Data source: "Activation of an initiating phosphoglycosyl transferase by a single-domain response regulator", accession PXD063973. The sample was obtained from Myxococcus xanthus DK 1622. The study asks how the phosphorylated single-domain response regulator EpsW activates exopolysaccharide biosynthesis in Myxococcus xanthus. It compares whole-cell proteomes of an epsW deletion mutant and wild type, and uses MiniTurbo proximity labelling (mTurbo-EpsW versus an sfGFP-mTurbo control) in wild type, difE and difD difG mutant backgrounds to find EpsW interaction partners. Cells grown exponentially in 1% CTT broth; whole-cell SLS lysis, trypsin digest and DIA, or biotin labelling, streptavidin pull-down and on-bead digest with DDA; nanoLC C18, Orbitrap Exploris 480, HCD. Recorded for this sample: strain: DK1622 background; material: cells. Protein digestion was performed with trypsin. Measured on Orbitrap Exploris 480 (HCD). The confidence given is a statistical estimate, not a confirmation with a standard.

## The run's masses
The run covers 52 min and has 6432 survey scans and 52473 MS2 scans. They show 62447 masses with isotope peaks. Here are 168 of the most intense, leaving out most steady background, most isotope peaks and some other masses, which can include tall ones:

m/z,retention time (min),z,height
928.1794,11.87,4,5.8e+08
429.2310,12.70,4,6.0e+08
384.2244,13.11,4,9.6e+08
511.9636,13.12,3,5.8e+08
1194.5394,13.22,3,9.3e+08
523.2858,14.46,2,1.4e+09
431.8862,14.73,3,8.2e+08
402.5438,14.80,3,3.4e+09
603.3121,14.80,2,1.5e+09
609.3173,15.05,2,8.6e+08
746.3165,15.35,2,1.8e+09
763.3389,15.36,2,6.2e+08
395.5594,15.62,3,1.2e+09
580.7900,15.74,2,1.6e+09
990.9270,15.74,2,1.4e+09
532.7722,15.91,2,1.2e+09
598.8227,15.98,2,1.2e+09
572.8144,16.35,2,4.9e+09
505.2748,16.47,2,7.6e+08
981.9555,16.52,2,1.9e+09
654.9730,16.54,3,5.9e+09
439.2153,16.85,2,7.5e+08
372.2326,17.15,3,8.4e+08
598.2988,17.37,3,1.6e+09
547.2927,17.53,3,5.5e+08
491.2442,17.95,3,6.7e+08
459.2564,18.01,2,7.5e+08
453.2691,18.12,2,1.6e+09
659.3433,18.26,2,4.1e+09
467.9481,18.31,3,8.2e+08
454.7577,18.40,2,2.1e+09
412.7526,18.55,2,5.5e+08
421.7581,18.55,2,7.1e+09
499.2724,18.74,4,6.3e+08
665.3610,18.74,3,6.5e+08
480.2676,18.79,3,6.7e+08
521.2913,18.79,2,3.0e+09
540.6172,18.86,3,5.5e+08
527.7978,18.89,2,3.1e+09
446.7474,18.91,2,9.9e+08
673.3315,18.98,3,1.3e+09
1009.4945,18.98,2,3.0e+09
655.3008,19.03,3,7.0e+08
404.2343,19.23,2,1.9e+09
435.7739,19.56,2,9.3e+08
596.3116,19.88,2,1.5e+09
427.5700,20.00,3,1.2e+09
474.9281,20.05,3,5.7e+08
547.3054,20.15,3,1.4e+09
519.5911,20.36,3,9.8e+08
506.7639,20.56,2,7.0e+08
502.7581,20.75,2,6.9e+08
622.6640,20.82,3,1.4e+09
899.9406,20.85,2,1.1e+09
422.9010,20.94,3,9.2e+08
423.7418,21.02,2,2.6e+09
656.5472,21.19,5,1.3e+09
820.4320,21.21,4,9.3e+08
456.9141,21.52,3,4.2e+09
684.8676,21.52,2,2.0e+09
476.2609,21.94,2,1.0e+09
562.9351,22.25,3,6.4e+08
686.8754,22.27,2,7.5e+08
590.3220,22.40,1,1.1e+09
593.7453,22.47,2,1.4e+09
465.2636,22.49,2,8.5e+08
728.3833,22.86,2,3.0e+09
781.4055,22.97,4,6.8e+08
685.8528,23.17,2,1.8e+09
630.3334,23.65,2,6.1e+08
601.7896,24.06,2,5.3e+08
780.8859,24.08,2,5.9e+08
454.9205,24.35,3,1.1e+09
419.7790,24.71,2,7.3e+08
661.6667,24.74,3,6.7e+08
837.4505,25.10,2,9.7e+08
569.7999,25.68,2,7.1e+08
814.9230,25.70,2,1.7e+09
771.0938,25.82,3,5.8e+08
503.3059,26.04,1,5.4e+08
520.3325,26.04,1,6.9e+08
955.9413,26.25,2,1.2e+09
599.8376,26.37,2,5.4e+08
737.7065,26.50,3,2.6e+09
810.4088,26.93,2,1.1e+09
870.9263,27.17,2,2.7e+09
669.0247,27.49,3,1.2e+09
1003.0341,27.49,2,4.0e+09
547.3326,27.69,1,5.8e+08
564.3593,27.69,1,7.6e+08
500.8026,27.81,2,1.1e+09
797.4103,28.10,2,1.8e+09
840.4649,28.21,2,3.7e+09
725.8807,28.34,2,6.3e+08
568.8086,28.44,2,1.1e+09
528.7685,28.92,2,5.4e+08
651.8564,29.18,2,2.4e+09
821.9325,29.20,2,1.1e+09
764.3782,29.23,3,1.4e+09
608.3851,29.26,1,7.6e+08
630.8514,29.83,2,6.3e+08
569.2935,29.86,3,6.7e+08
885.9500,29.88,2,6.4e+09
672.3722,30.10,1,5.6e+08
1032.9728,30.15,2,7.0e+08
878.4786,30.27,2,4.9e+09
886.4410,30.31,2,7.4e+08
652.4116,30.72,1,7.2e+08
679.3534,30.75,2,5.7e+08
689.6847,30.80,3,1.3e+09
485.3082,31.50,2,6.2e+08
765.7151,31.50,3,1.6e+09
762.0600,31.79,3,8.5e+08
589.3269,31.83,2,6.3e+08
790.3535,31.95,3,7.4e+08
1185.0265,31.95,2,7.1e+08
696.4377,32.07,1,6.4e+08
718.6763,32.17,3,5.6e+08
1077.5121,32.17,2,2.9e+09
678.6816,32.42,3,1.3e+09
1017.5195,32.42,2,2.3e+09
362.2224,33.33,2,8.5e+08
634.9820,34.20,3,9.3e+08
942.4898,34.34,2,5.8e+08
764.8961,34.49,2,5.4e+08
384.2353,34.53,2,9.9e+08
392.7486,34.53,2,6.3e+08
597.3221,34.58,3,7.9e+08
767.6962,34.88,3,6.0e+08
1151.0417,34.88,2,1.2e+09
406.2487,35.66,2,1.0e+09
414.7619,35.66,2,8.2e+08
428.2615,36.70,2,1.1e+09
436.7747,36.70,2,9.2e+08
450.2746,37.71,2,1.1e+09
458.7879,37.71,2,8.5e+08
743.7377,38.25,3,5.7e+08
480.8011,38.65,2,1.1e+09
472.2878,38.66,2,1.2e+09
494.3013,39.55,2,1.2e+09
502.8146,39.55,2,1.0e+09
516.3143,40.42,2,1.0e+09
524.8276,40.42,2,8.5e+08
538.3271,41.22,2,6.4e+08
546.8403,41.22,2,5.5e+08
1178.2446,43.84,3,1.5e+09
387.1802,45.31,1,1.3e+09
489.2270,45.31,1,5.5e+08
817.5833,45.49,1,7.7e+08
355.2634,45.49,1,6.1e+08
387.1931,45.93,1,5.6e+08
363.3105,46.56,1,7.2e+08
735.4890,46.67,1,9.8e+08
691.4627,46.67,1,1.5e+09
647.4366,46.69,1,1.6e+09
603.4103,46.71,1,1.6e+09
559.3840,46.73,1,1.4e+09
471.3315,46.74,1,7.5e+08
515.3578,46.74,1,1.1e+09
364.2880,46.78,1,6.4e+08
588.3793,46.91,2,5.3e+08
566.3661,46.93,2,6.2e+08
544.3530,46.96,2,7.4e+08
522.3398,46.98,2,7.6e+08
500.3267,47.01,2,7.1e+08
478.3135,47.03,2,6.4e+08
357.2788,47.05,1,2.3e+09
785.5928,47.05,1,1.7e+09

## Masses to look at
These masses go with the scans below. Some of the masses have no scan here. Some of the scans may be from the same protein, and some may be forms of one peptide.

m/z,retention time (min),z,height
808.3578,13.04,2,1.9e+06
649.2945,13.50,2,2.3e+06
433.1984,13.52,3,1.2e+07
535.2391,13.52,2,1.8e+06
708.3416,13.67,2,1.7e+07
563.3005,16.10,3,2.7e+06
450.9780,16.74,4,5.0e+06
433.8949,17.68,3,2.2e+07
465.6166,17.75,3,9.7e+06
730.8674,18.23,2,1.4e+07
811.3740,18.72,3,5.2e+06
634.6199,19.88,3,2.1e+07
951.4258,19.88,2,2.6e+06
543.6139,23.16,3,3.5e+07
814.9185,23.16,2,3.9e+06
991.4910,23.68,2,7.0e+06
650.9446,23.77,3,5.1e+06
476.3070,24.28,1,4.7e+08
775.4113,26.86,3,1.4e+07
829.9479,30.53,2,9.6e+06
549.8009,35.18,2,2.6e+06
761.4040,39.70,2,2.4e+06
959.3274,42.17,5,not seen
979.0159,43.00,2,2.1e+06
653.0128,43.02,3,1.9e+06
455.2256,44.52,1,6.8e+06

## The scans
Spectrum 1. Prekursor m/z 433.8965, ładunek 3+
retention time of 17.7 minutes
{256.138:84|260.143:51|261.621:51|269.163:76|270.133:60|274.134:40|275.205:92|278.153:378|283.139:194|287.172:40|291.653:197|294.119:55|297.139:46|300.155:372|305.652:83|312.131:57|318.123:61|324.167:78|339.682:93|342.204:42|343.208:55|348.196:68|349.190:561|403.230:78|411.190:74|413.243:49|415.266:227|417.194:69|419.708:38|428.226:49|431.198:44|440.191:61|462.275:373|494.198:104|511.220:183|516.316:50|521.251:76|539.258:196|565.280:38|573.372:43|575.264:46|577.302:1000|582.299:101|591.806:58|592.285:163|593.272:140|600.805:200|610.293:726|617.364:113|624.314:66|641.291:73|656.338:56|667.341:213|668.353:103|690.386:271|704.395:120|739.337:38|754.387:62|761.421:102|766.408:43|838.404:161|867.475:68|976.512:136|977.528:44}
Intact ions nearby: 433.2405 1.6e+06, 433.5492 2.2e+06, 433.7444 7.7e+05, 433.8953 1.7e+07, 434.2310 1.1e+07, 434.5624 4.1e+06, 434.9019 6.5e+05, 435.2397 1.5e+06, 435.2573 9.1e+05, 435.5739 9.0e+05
Putative peptide: VSHSQALDIAMK
Match probability: 0.99
Fragment ions: 260.143 (y2-H2O); 261.621 (b5-NH3(2+)); 270.133 (b5(2+)); 278.153 (y2); 294.119 (int SHS-H2O); 297.139 (b6-NH3(2+)); 300.155 (int ALD); 305.652 (b6(2+)); 312.131 (int SHS); 324.167 (b3); 342.204 (int LDI); 349.190 (y3); 411.190 (b8-NH3(2+)); 413.243 (int ALDI); 419.708 (b8(2+)); 431.198 (int DIAM); 440.191 (int SHSQ); 462.275 (y4); 521.251 (b5-H2O); 539.258 (b5); 577.302 (y5); 582.299 (a6); 591.806 (y11-H2O(2+)); 592.285 (b6-H2O); 593.272 (b6-NH3); 600.805 (y11(2+)); 610.293 (b6); 690.386 (y6); 761.421 (y7); 838.404 (b8); 976.512 (y9)

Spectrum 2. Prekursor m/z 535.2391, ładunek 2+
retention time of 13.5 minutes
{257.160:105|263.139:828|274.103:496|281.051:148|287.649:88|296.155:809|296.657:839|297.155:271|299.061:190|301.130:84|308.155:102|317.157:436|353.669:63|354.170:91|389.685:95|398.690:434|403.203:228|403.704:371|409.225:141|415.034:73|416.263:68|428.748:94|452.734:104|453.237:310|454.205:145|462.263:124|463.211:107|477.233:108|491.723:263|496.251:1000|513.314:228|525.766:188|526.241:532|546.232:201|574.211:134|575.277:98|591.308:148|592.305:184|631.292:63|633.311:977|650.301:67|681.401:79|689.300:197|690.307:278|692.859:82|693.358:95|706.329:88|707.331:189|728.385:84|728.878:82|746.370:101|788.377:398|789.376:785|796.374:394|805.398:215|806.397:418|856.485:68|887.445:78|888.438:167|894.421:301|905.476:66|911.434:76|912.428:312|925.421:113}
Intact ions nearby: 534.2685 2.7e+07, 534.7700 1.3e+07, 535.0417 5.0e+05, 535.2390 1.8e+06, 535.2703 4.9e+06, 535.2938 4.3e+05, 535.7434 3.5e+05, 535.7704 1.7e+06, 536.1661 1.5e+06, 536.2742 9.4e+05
Putative peptide: SGEYHSAYR
Match probability: 0.99
Fragment ions: 274.103 (b3); 308.155 (y5-H2O(2+)); 317.157 (y5(2+)); 389.685 (y6-H2O(2+)); 398.690 (y6(2+)); 454.205 (y7-H2O(2+)); 463.211 (y7(2+)); 491.723 (y8(2+)); 496.251 (y4); 633.311 (y5); 796.374 (y6); 925.421 (y7)

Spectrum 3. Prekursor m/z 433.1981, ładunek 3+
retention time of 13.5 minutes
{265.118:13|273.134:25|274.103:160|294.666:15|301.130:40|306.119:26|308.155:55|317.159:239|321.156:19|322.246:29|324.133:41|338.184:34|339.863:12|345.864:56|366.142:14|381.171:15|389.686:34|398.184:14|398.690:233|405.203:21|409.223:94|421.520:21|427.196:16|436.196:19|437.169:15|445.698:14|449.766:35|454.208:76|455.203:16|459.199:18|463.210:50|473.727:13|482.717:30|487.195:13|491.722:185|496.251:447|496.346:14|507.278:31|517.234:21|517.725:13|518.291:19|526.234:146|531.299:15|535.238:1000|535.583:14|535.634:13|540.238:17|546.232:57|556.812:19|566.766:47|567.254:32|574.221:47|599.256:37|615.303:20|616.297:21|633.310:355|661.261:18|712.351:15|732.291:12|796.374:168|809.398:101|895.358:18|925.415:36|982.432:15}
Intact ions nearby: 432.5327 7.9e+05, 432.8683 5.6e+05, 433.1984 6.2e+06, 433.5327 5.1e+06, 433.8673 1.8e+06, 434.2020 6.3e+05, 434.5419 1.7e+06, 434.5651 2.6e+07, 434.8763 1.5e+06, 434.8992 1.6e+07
Relative to scan 2, this peptide measures about 228.11 Da heavier. The two peak together, so the shorter may have broken off the longer in the ion source. The peaks in common include that scan's y4, y5, y5(2+), y6, y6(2+), y7, y7(2+) and y8(2+).
Putative peptide: DISGEYHSAYR
Match probability: 0.99
Fragment ions: 273.134 (int YH-CO); 274.103 (int SGE); 301.130 (int YH); 308.155 (y5-H2O(2+)); 317.159 (y5(2+)); 321.156 (y2-NH3); 338.184 (y2); 389.686 (y6-H2O(2+)); 398.690 (y6(2+)); 409.223 (y3); 427.196 (precursor-H2O(3+)); 437.169 (int SGEY); 454.208 (y7-H2O(2+)); 459.199 (int YHSA); 463.210 (y7(2+)); 482.717 (y8-H2O(2+)); 487.195 (int GEYH); 491.722 (y8(2+)); 496.251 (y4); 526.234 (y9-H2O(2+)); 535.238 (y9(2+)); 615.303 (y5-H2O); 633.310 (y5); 796.374 (y6); 925.415 (y7); 982.432 (y8)

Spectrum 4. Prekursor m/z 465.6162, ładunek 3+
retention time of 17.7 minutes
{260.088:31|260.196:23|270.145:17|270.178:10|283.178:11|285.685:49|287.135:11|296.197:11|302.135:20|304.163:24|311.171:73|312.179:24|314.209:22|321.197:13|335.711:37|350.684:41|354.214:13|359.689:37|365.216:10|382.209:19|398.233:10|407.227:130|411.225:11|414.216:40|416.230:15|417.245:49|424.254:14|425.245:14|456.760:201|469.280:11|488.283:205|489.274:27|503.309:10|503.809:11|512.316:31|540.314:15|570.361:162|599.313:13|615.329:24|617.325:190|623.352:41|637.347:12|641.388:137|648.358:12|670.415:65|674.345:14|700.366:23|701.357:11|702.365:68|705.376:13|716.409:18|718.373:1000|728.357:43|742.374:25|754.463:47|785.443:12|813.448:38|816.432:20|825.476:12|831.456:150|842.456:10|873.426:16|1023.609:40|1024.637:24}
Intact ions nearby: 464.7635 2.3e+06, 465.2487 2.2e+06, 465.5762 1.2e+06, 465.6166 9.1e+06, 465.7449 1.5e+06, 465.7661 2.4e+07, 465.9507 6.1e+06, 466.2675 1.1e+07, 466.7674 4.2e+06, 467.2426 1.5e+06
Putative peptide: TAAKPATIAPNVIK
Match probability: 0.90
Fragment ions: 260.196 (y2); 285.685 (y5(2+)); 312.179 (b7-H2O(2+)); 321.197 (y6(2+)); 354.214 (b4-H2O); 469.280 (b5); 503.309 (y10-H2O(2+)); 503.809 (y10-NH3(2+)); 512.316 (y10(2+)); 540.314 (b6); 570.361 (y5); 623.352 (b7-H2O); 641.388 (y6); 825.476 (b9); 1023.609 (y10)
Apparently also in the isolation window: VLTEALER, charge 2, m/z 465.77; its peaks: 304.163 (y2); 314.209 (b3); 417.245 (y3); 488.283 (y4); 617.325 (y5); 718.373 (y6); 831.456 (y7)

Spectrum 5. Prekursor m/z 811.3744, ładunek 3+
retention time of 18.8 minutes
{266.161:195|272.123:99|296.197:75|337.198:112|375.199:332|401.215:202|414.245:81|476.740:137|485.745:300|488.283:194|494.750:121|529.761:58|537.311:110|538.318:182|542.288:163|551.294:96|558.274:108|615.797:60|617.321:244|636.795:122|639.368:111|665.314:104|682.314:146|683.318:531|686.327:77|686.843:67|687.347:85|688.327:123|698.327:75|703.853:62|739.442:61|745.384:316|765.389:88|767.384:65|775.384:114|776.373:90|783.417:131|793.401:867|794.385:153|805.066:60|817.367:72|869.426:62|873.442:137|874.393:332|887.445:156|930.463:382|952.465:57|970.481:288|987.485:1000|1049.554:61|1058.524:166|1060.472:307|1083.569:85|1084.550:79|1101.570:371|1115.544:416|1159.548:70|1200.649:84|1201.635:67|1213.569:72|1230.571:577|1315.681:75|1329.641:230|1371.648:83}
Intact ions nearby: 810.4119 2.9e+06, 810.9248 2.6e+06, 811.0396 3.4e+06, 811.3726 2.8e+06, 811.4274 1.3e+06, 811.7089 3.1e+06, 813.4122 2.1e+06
Putative peptide: ASGQTQIKDNNDVWGEATDPER at M+1
Match probability: 0.90
Fragment ions: 401.215 (y3); 636.795 (b12(2+)); 686.327 (b13(2+)); 688.327 (y6); 817.367 (y7); 874.393 (y8); 1060.472 (y9); 1159.548 (y10); 1371.648 (b13)

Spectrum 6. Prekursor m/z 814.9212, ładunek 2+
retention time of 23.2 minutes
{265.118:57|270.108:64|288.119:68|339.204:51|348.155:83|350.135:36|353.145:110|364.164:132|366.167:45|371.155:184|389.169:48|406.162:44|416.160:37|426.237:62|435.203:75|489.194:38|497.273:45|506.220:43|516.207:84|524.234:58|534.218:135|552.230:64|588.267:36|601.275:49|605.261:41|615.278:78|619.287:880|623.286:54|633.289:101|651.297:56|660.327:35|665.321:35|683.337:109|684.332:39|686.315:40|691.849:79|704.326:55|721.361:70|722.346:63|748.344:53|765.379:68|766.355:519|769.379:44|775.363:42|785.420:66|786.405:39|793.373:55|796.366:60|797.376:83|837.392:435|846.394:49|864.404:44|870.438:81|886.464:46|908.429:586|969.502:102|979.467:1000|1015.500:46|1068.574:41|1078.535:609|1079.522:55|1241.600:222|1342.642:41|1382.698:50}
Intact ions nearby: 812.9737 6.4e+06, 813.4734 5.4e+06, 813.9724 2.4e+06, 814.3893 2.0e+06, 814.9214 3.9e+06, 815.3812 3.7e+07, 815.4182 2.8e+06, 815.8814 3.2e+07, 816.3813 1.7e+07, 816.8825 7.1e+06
Putative peptide: VFGEQVVTHLDAEGK
Match probability: 0.90
Fragment ions: 660.327 (b6); 683.337 (y13-NH3(2+)); 691.849 (y13(2+)); 765.379 (y14(2+)); 769.379 (y7); 870.438 (y8); 969.502 (y9); 1068.574 (y10); 1382.698 (y13)

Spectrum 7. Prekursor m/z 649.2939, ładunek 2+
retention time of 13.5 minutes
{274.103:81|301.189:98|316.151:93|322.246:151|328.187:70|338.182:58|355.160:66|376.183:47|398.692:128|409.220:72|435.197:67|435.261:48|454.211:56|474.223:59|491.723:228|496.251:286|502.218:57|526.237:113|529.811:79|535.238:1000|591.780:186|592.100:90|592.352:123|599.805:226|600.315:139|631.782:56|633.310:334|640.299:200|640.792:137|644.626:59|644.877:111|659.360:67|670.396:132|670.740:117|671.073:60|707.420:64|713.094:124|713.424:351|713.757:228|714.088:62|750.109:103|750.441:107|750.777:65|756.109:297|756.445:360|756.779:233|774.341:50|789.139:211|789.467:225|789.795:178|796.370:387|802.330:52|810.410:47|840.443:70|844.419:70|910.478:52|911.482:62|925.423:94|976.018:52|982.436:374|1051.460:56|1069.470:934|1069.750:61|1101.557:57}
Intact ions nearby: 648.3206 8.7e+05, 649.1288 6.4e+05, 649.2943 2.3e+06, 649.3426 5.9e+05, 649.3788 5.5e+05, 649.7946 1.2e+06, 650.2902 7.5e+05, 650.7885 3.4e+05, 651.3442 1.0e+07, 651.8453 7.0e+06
Same neutral mass as scan 3, at another charge and at about the same time. Shared peaks include that scan's y4, y5, y6, y6(2+), y7, y8, y8(2+) and y9(2+).
Putative peptide: DISGEYHSAYR
Match probability: 0.99
Fragment ions: 274.103 (int SGE); 316.151 (b3); 338.182 (y2); 355.160 (b4-H2O); 398.692 (y6(2+)); 409.220 (y3); 454.211 (y7-H2O(2+)); 491.723 (y8(2+)); 496.251 (y4); 502.218 (b5); 526.237 (y9-H2O(2+)); 535.238 (y9(2+)); 591.780 (y10(2+)); 633.310 (y5); 774.341 (a7); 796.370 (y6); 802.330 (b7); 925.423 (y7); 982.436 (y8); 1051.460 (y9-H2O); 1069.470 (y9)

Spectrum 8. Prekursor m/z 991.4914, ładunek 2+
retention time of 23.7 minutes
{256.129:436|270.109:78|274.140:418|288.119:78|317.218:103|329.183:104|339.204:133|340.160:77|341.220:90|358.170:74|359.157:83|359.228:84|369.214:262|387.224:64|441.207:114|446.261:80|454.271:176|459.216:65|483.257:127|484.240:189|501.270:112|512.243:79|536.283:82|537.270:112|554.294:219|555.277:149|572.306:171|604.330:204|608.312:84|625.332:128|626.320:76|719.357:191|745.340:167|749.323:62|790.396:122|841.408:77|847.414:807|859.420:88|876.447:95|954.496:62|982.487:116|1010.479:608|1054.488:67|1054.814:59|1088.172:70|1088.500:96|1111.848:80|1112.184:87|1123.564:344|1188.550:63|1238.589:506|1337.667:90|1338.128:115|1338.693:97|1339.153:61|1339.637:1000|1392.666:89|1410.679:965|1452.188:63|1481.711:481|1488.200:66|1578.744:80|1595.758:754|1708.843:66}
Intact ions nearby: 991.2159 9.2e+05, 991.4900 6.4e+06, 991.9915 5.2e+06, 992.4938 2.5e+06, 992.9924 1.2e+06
Putative peptide: TATINAATDLYGADSAEVAK
Match probability: 0.99
Fragment ions: 256.129 (b3-H2O); 270.109 (int ATD-H2O); 274.140 (b3); 288.119 (int ATD); 317.218 (y3); 329.183 (int TIN); 358.170 (int NAAT); 359.157 (int AATD); 359.228 (a4); 369.214 (b4-H2O); 387.224 (b4); 446.261 (y4); 483.257 (b5-H2O); 484.240 (b5-NH3); 501.270 (b5); 554.294 (b6-H2O); 555.277 (b6-NH3); 572.306 (b6); 604.330 (y6); 625.332 (b7-H2O); 626.320 (b7-NH3); 719.357 (y7); 790.396 (y8); 841.408 (b9-H2O); 847.414 (y9); 859.420 (b9); 954.496 (b10-H2O); 982.487 (precursor-H2O(2+)); 1010.479 (y10); 1123.564 (y11); 1238.589 (y12); 1339.637 (y13); 1392.666 (y14-H2O); 1410.679 (y14); 1481.711 (y15); 1578.744 (y16-NH3); 1595.758 (y16); 1708.843 (y17)

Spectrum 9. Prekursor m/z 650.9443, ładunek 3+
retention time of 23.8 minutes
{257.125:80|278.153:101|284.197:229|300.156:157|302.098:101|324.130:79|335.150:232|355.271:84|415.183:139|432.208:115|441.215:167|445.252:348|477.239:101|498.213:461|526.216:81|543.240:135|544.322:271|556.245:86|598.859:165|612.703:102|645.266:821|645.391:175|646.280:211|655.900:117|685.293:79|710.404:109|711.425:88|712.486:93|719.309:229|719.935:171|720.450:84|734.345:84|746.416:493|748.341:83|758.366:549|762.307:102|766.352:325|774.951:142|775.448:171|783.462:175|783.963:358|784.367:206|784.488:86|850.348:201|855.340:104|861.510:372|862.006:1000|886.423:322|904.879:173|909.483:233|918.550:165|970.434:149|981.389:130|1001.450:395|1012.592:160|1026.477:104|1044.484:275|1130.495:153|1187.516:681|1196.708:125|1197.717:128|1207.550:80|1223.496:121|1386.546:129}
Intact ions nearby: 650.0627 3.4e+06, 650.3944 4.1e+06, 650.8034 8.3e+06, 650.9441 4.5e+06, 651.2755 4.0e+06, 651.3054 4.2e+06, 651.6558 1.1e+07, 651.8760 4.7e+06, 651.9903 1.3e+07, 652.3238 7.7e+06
Putative peptide: AAVDAHYGGQMMYDYMK
Match probability: 0.99
Fragment ions: 278.153 (y2); 441.215 (y3); 556.245 (y4); 645.266 (precursor-NH3(3+)); 719.309 (y5); 762.307 (y12(2+)); 850.348 (y6); 855.340 (y14(2+)); 904.879 (y15(2+)); 970.434 (b10); 981.389 (y7); 1223.496 (y10); 1386.546 (y11)
Apparently also in the isolation window: IGEDQLFYC(cam)R, charge 2, m/z 650.80; its peaks: 300.156 (b3); 335.150 (y2); 415.183 (b4); 498.213 (y3); 543.240 (b5); 758.366 (y5); 886.423 (y6); 1001.450 (y7); 1130.495 (y8); 1187.516 (y9)

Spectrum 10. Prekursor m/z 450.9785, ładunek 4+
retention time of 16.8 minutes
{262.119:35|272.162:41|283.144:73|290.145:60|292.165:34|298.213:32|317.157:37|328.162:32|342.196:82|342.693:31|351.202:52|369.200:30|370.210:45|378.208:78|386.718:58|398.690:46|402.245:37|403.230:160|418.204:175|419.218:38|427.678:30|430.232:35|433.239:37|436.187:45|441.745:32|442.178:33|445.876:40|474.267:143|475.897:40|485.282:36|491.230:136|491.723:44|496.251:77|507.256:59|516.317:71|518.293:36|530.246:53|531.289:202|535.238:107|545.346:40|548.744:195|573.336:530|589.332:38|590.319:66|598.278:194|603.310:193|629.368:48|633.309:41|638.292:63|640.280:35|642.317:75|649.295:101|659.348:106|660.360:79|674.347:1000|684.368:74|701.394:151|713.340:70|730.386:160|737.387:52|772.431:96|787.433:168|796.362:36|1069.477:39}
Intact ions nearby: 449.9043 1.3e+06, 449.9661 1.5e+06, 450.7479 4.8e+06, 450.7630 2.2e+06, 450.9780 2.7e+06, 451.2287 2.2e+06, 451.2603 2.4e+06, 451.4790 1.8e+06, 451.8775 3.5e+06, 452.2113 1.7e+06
Against scan 7, this peptide measures about 503.31 Da heavier. Shared peaks include that scan's y4, y5, y6(2+), y8(2+), y9 and y9(2+).
Putative peptide: VIYKDISGEYHSAYR
Match probability: 0.90
Fragment ions: 317.157 (y5(2+)); 398.690 (y6(2+)); 430.232 (b8-NH3(2+)); 475.897 (y12(3+)); 491.723 (y8(2+)); 496.251 (y4); 530.246 (y13(3+)); 535.238 (y9(2+)); 633.309 (y5); 640.280 (y11-H2O(2+)); 649.295 (y11(2+)); 713.340 (y12(2+)); 1069.477 (y9)

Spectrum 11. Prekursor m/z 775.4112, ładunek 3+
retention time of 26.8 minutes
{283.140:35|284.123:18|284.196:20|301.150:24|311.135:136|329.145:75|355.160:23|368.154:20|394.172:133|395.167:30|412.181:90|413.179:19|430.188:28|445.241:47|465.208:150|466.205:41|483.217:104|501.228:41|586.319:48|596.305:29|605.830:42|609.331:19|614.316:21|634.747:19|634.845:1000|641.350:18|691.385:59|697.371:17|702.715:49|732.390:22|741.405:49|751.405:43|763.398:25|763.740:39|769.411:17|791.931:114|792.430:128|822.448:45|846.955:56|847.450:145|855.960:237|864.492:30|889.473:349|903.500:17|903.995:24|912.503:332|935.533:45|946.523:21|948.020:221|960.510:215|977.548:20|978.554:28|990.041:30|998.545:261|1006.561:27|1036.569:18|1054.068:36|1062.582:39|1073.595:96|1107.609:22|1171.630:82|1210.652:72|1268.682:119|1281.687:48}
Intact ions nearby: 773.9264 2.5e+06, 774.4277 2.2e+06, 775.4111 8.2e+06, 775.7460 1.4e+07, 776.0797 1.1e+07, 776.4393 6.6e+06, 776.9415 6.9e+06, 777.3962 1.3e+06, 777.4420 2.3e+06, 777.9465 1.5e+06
Putative peptide: EAQTAIQTSLAHLAPSTQTSIR
Match probability: 0.99
Fragment ions: 301.150 (a3); 311.135 (b3-H2O); 329.145 (b3); 412.181 (b4-H2O); 445.241 (y8(2+)); 483.217 (b5-H2O); 501.228 (b5); 586.319 (a6); 596.305 (b6-H2O); 605.830 (y11(2+)); 614.316 (b6); 641.350 (y12(2+)); 741.405 (y14(2+)); 769.411 (precursor-H2O(3+)); 791.931 (y15(2+)); 792.430 (y15(2+) 13C); 846.955 (y16-H2O(2+)); 847.450 (y16-NH3(2+)); 855.960 (y16(2+)); 889.473 (y8); 903.500 (y17-H2O(2+)); 903.995 (y17-NH3(2+)); 912.503 (y17(2+)); 948.020 (y18(2+)); 960.510 (y9); 998.545 (y19(2+)); 1054.068 (y20-NH3(2+)); 1062.582 (y20(2+)); 1073.595 (y10); 1210.652 (y11); 1281.687 (y12)

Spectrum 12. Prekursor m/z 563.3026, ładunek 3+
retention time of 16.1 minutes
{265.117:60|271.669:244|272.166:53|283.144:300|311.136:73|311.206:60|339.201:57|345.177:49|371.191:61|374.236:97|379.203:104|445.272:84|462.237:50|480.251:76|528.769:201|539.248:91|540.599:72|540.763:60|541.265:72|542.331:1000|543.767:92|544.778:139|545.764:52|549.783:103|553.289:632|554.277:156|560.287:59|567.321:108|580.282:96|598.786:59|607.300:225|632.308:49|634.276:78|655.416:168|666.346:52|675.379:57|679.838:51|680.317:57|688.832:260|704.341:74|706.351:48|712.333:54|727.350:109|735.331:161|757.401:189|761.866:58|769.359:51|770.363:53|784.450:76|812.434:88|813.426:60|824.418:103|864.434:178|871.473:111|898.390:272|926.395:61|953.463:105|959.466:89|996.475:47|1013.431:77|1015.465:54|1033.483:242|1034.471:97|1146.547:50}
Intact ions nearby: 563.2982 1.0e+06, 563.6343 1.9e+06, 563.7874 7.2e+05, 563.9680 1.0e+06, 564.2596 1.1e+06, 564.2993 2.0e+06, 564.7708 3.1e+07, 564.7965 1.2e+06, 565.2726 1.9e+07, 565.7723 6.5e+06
Putative peptide: VKSTTGDQSEIPAGLGK
Match probability: 0.90
Fragment ions: 271.669 (y6(2+)); 339.201 (int IPAG); 345.177 (b7(2+)); 374.236 (y4); 445.272 (y5); 542.331 (y6); 655.416 (y7); 784.450 (y8); 871.473 (y9); 1015.465 (b10-H2O); 1033.483 (b10); 1146.547 (b11)

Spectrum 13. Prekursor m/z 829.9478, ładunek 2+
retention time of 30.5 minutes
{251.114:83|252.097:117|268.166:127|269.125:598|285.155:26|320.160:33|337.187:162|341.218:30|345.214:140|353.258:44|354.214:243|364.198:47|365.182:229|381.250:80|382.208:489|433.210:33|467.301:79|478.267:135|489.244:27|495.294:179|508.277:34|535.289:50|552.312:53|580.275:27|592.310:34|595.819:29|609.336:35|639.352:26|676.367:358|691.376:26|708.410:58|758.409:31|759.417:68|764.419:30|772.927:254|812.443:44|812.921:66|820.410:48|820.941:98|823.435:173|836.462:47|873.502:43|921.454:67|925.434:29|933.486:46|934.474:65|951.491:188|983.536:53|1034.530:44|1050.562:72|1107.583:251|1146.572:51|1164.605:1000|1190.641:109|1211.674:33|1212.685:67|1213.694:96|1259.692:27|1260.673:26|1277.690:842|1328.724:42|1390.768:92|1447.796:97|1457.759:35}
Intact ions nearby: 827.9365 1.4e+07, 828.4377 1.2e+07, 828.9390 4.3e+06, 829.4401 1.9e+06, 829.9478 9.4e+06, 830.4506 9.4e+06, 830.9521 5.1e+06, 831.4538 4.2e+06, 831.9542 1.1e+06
Putative peptide: NPGIIGGVQFPAYTPK
Match probability: 0.99
Fragment ions: 251.114 (b3-H2O); 252.097 (b3-NH3); 268.166 (int PGI); 269.125 (b3); 285.155 (int GVQ); 341.218 (int GIIG); 345.214 (y3); 354.214 (a4); 364.198 (b4-H2O); 365.182 (b4-NH3); 381.250 (int PGII); 382.208 (b4); 433.210 (int PAYT); 467.301 (a5); 478.267 (b5-NH3); 495.294 (b5); 508.277 (y4); 535.289 (b6-NH3); 552.312 (b6); 592.310 (b7-NH3); 609.336 (b7); 639.352 (y12(2+)); 676.367 (y6); 691.376 (b8-NH3); 708.410 (b8); 764.419 (y15-NH3(2+)); 772.927 (y15(2+)); 820.941 (precursor-H2O(2+)); 823.435 (y7); 836.462 (b9); 933.486 (y8-H2O); 934.474 (y8-NH3); 951.491 (y8); 983.536 (b10); 1050.562 (y9); 1107.583 (y10); 1164.605 (y11); 1260.673 (y12-NH3); 1277.690 (y12); 1390.768 (y13); 1447.796 (y14)

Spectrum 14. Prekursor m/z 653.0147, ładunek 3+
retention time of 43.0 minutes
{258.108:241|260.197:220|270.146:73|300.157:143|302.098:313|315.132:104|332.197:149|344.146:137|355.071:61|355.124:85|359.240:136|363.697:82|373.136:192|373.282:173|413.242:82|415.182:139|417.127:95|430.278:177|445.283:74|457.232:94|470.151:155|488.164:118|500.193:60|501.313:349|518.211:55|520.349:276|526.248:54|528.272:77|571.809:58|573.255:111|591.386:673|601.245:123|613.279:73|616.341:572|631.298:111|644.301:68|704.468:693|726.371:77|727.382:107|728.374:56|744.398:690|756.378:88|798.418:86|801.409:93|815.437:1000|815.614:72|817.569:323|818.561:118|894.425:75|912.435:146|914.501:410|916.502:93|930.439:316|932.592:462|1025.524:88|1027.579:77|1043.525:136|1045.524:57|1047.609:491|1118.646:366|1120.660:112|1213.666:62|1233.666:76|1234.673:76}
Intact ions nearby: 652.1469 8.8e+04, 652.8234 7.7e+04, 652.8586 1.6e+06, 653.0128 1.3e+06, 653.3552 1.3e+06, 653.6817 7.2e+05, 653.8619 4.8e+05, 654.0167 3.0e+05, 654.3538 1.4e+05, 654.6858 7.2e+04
Putative peptide: SSIDDLLGEIVAQDAALAR
Match probability: 0.99
Fragment ions: 258.108 (int DAA); 270.146 (b3-H2O); 300.157 (y6-NH3(2+)); 315.132 (int AQD); 344.146 (int IDD); 359.240 (y3); 363.697 (y7-H2O(2+)); 413.242 (int LLGE); 430.278 (y4); 457.232 (int IDDL); 500.193 (b5-H2O); 501.313 (y5); 518.211 (b5); 613.279 (b6-H2O); 616.341 (y6); 631.298 (b6); 726.371 (b7-H2O); 727.382 (y7-NH3); 744.398 (y7); 798.418 (y8-NH3); 801.409 (b8); 815.437 (y8); 912.435 (b9-H2O); 914.501 (y9); 930.439 (b9); 1025.524 (b10-H2O); 1027.579 (y10); 1043.525 (b10); 1213.666 (y12)

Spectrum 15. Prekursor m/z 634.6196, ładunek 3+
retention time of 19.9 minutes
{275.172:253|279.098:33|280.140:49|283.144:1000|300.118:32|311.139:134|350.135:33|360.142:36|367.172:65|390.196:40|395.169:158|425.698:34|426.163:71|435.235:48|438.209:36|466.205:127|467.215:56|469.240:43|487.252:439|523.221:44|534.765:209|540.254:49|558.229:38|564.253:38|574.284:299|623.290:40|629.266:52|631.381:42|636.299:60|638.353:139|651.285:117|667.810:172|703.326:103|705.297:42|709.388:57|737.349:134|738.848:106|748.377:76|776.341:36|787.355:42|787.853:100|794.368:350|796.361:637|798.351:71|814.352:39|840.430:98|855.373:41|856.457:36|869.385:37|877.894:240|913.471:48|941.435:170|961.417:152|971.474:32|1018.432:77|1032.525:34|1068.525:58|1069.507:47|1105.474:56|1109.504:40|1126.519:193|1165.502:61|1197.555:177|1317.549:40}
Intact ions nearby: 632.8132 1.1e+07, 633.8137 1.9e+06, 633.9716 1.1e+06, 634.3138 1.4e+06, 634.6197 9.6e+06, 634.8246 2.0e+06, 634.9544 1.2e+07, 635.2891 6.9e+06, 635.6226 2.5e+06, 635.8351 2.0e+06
Putative peptide: FYDAAHAGQFGYSPDAGK
Match probability: 0.99
Fragment ions: 275.172 (y3); 279.098 (int YD); 280.140 (int AAH); 283.144 (a2); 300.118 (int SPD); 311.139 (b2); 350.135 (int YDA); 390.196 (y4); 395.169 (int DAAH); 426.163 (b3); 469.240 (y5-H2O); 487.252 (y5); 574.284 (y6); 667.810 (y13(2+)); 703.326 (y14(2+)); 705.297 (b6); 737.349 (y7); 738.848 (y15(2+)); 776.341 (b7); 787.355 (y16-H2O(2+)); 787.853 (y16-NH3(2+)); 794.368 (y8); 796.361 (y16(2+)); 814.352 (b15(2+)); 877.894 (y17(2+)); 941.435 (y9); 961.417 (b9); 1069.507 (y10); 1126.519 (y11); 1165.502 (b11); 1197.555 (y12)

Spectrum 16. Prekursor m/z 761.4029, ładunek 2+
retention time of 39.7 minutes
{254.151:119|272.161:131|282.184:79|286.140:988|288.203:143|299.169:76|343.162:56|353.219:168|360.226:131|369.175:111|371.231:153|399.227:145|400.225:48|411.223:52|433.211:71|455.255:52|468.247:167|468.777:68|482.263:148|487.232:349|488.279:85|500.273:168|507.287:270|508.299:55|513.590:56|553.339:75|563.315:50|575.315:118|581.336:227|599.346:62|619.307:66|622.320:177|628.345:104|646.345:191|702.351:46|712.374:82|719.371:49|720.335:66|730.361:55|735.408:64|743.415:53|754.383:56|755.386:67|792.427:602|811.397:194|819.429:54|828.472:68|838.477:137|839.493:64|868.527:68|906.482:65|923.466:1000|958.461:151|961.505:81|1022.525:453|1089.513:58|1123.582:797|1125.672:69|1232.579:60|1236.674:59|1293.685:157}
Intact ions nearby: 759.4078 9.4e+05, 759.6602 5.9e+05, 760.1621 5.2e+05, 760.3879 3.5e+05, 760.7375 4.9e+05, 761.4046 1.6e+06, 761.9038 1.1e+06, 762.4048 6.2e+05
Putative peptide: DLGLTVMGLDFGVGK
Match probability: 0.99
Fragment ions: 254.151 (int GLT-H2O); 272.161 (int GLT); 286.140 (b3); 360.226 (y4); 371.231 (a4); 399.227 (b4); 433.211 (int GLDF); 482.263 (b5-H2O); 500.273 (b5); 507.287 (y5); 581.336 (b6-H2O); 599.346 (b6); 622.320 (y6); 712.374 (b7-H2O); 735.408 (y7); 792.427 (y8); 923.466 (y9); 1022.525 (y10); 1123.582 (y11); 1236.674 (y12); 1293.685 (y13)

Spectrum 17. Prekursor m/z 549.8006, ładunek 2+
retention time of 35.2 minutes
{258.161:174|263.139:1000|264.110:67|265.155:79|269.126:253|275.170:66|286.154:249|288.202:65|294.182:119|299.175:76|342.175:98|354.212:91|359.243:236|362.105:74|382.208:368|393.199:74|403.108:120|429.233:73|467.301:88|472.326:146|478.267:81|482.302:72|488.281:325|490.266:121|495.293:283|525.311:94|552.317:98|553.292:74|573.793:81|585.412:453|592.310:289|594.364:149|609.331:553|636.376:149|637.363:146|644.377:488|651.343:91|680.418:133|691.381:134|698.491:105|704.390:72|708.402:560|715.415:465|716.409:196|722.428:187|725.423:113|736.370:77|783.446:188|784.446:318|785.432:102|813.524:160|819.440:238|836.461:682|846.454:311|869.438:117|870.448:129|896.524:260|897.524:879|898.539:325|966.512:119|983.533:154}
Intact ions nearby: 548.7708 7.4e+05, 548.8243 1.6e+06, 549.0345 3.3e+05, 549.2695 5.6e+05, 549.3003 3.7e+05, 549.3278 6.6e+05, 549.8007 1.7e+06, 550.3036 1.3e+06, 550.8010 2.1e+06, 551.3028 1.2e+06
Compared with scan 13, this peptide measures about 560.29 Da lighter. The peaks in common include that scan's b3, b4, b5, b6, b7, b8, b9 and b10. Moved by the same mass: that scan's y7 to 263.139 (y2 here), y9 to 490.266 (y4 here).
Putative peptide: NPGIIGGVQFP
Match probability: 0.99
Fragment ions: 263.139 (y2); 269.126 (b3); 342.175 (int GGVQ); 354.212 (a4); 382.208 (b4); 467.301 (a5); 478.267 (b5-NH3); 490.266 (y4); 495.293 (b5); 552.317 (b6); 592.310 (b7-NH3); 609.331 (b7); 691.381 (b8-NH3); 708.402 (b8); 819.440 (b9-NH3); 836.461 (b9); 966.512 (b10-NH3); 983.533 (b10)

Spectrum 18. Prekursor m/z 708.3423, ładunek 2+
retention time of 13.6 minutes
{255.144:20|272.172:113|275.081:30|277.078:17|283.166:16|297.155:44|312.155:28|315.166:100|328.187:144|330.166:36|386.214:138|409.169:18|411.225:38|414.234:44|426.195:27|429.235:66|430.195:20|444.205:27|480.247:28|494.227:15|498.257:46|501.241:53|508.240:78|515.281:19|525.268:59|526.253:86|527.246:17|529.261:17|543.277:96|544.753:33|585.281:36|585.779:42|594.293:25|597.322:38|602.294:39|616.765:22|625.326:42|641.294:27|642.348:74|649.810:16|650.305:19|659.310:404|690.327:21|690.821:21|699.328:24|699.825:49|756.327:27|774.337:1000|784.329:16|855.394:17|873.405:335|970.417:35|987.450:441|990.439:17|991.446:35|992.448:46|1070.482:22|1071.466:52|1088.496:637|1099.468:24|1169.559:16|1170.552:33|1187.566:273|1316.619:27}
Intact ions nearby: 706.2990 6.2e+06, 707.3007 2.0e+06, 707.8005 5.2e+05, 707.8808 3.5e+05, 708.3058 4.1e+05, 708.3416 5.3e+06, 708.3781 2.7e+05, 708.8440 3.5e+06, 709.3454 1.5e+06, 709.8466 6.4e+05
Putative peptide: VEVTNVDGTDNPR
Match probability: 0.99
Fragment ions: 255.144 (y2-NH3); 272.172 (y2); 297.155 (int VTN-H2O); 312.155 (int EVT-H2O); 315.166 (int VTN); 328.187 (b3); 330.166 (int EVT); 386.214 (y3); 411.225 (b4-H2O); 414.234 (int VTNV); 429.235 (b4); 430.195 (int TNVD); 494.227 (y9(2+)); 501.241 (y4); 515.281 (a5); 525.268 (b5-H2O); 526.253 (b5-NH3); 543.277 (b5); 544.753 (y10(2+)); 585.281 (y11-H2O(2+)); 585.779 (y11-NH3(2+)); 602.294 (y5); 641.294 (y6-H2O); 642.348 (b6); 659.310 (y6); 699.825 (precursor-NH3(2+)); 756.327 (y7-H2O); 774.337 (y7); 855.394 (y8-H2O); 873.405 (y8); 970.417 (y9-NH3); 987.450 (y9); 1070.482 (y10-H2O); 1071.466 (y10-NH3); 1088.496 (y10); 1169.559 (y11-H2O); 1187.566 (y11); 1316.619 (y12)

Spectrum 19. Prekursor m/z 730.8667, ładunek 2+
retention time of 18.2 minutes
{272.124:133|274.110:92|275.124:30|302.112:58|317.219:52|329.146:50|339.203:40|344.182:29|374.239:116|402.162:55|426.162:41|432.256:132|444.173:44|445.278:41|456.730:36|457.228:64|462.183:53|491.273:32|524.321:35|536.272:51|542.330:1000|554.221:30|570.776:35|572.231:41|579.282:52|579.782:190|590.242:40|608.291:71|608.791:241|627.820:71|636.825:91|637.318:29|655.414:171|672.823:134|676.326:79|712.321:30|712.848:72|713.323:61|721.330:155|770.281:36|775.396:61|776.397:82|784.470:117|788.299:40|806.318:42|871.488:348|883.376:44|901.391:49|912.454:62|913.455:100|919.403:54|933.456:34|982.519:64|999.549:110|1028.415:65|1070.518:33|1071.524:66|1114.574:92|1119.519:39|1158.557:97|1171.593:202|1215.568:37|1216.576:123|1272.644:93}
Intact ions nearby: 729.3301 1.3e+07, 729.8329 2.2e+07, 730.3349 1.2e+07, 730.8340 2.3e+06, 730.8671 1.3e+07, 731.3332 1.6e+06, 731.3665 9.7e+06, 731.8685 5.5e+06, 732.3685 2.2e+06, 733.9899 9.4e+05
Compared with scan 12, this peptide measures about 227.17 Da lighter. The peaks in common include that scan's y4, y5, y6, y7 and y9. Shifted by that mass: scan 12's b10 to 806.318 (b8 here).
Putative peptide: STTGDQSEIPAGLGK
Match probability: 0.99
Fragment ions: 272.124 (b3-H2O); 317.219 (y3); 329.146 (b4-H2O); 339.203 (int IPAG); 374.239 (y4); 402.162 (int TGDQ); 444.173 (b5-H2O); 445.278 (y5); 462.183 (b5); 491.273 (y10-H2O(2+)); 542.330 (y6); 572.231 (b6-H2O); 590.242 (b6); 627.820 (y13-H2O(2+)); 636.825 (y13(2+)); 655.414 (y7); 788.299 (b8-H2O); 806.318 (b8); 871.488 (y9); 901.391 (b9-H2O); 919.403 (b9); 982.519 (y10-NH3); 999.549 (y10); 1114.574 (y11); 1171.593 (y12); 1272.644 (y13)

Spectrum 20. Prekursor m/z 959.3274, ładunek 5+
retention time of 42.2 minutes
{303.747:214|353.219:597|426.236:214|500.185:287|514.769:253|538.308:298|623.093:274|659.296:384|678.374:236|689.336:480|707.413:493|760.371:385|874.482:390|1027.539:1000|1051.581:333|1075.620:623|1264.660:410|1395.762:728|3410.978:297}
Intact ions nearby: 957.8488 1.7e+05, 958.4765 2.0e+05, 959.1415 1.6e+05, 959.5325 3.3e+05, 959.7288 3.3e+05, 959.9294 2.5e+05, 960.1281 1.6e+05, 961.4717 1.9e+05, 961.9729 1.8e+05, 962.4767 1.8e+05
Putative peptide: no confident match

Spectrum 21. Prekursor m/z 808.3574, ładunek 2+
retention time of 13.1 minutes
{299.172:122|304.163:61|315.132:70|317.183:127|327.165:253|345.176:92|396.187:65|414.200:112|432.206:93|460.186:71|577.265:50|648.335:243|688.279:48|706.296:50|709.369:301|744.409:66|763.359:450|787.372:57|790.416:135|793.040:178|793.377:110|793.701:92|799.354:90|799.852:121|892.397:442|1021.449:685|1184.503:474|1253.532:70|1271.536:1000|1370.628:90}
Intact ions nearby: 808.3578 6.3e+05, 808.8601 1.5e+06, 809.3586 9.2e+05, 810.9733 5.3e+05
Putative peptide: TGSVSYEEN(deam)GSTVER
Match probability: 0.99
Fragment ions: 304.163 (y2); 317.183 (a4); 327.165 (b4-H2O); 345.176 (b4); 414.200 (b5-H2O); 432.206 (b5); 577.265 (b6-H2O); 648.335 (y6); 706.296 (b7-H2O); 763.359 (y7); 799.354 (precursor-H2O(2+)); 799.852 (precursor-NH3(2+)); 892.397 (y8); 1021.449 (y9); 1184.503 (y10); 1253.532 (y11-H2O); 1271.536 (y11); 1370.628 (y12)

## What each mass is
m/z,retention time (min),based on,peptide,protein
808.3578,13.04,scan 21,TGSVSYEEN(deam)GSTVER,Outer membrane protein beta-barrel domain-containing protein (Q1D077)
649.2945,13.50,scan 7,DISGEYHSAYR,"Peptidase, M4 (Thermolysin) family (Q1D8Q2)"
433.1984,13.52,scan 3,DISGEYHSAYR,"Peptidase, M4 (Thermolysin) family (Q1D8Q2)"
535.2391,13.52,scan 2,SGEYHSAYR,"Peptidase, M4 (Thermolysin) family (Q1D8Q2)"
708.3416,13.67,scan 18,VEVTNVDGTDNPR,"Peptidase, M4 (Thermolysin) family (Q1D8Q2)"
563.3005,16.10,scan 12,VKSTTGDQSEIPAGLGK,"Peptidase, M4 (Thermolysin) family (Q1D8Q2)"
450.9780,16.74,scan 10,VIYKDISGEYHSAYR,"Peptidase, M4 (Thermolysin) family (Q1D8Q2)"
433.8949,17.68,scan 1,VSHSQALDIAMK,"Peptidase, M4 (Thermolysin) family (Q1D8Q2)"
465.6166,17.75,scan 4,TAAKPATIAPNVIK,"Peptidase, M4 (Thermolysin) family (Q1D8Q2)"
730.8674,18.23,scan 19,STTGDQSEIPAGLGK,"Peptidase, M4 (Thermolysin) family (Q1D8Q2)"
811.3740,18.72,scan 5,ASGQTQIKDNNDVWGEATDPER at M+1,"Peptidase, M4 (Thermolysin) family (Q1D8Q2)"
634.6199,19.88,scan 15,FYDAAHAGQFGYSPDAGK,Nicotinamidase (Q1CWC1)
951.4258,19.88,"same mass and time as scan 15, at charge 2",FYDAAHAGQFGYSPDAGK,Nicotinamidase (Q1CWC1)
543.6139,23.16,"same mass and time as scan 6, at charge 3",VFGEQVVTHLDAEGK,"Peptidase, M4 (Thermolysin) family (Q1D8Q2)"
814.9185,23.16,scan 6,VFGEQVVTHLDAEGK,"Peptidase, M4 (Thermolysin) family (Q1D8Q2)"
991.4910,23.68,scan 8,TATINAATDLYGADSAEVAK,"Peptidase, M4 (Thermolysin) family (Q1D8Q2)"
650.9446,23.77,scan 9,AAVDAHYGGQMMYDYMK,"Peptidase, M4 (Thermolysin) family (Q1D8Q2)"
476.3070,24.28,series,"probably an ethoxylated polymer, in a series with steps of C2H4O",-
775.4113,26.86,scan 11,EAQTAIQTSLAHLAPSTQTSIR,"Peptidase, M4 (Thermolysin) family (Q1D8Q2)"
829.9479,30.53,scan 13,NPGIIGGVQFPAYTPK,"Peptidase, M4 (Thermolysin) family (Q1D8Q2)"
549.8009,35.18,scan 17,NPGIIGGVQFP,"Peptidase, M4 (Thermolysin) family (Q1D8Q2)"
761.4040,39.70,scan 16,DLGLTVMGLDFGVGK,Outer membrane protein beta-barrel domain-containing protein (Q1D077)
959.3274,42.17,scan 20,unknown,-
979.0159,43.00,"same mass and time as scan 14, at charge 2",SSIDDLLGEIVAQDAALAR,Nicotinamidase (Q1CWC1)
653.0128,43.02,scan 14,SSIDDLLGEIVAQDAALAR,Nicotinamidase (Q1CWC1)
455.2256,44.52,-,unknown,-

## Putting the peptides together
- Scans 1, 2, 3, 4, 5, 6, 7, 8, 9, 10, 11, 12, 13, 17, 18 and 19: 15 peptides of Peptidase, M4 (Thermolysin) family (MXAN_2754, Q1D8Q2). These scans cover residues 25-38, 73-110, 133-164, 169-180, 195-222, 448-469, 472-488 and 695-714 of its 725 residues.
- Scans 14 and 15: 2 peptides of Nicotinamidase (MXAN_7189, Q1CWC1). These scans cover residues 13-30 and 277-295 of its 354 residues.
- Scans 16 and 21: 2 peptides of Outer membrane protein beta-barrel domain-containing protein (MXAN_5809, Q1D077). These scans cover residues 168-182 and 271-285 of its 301 residues.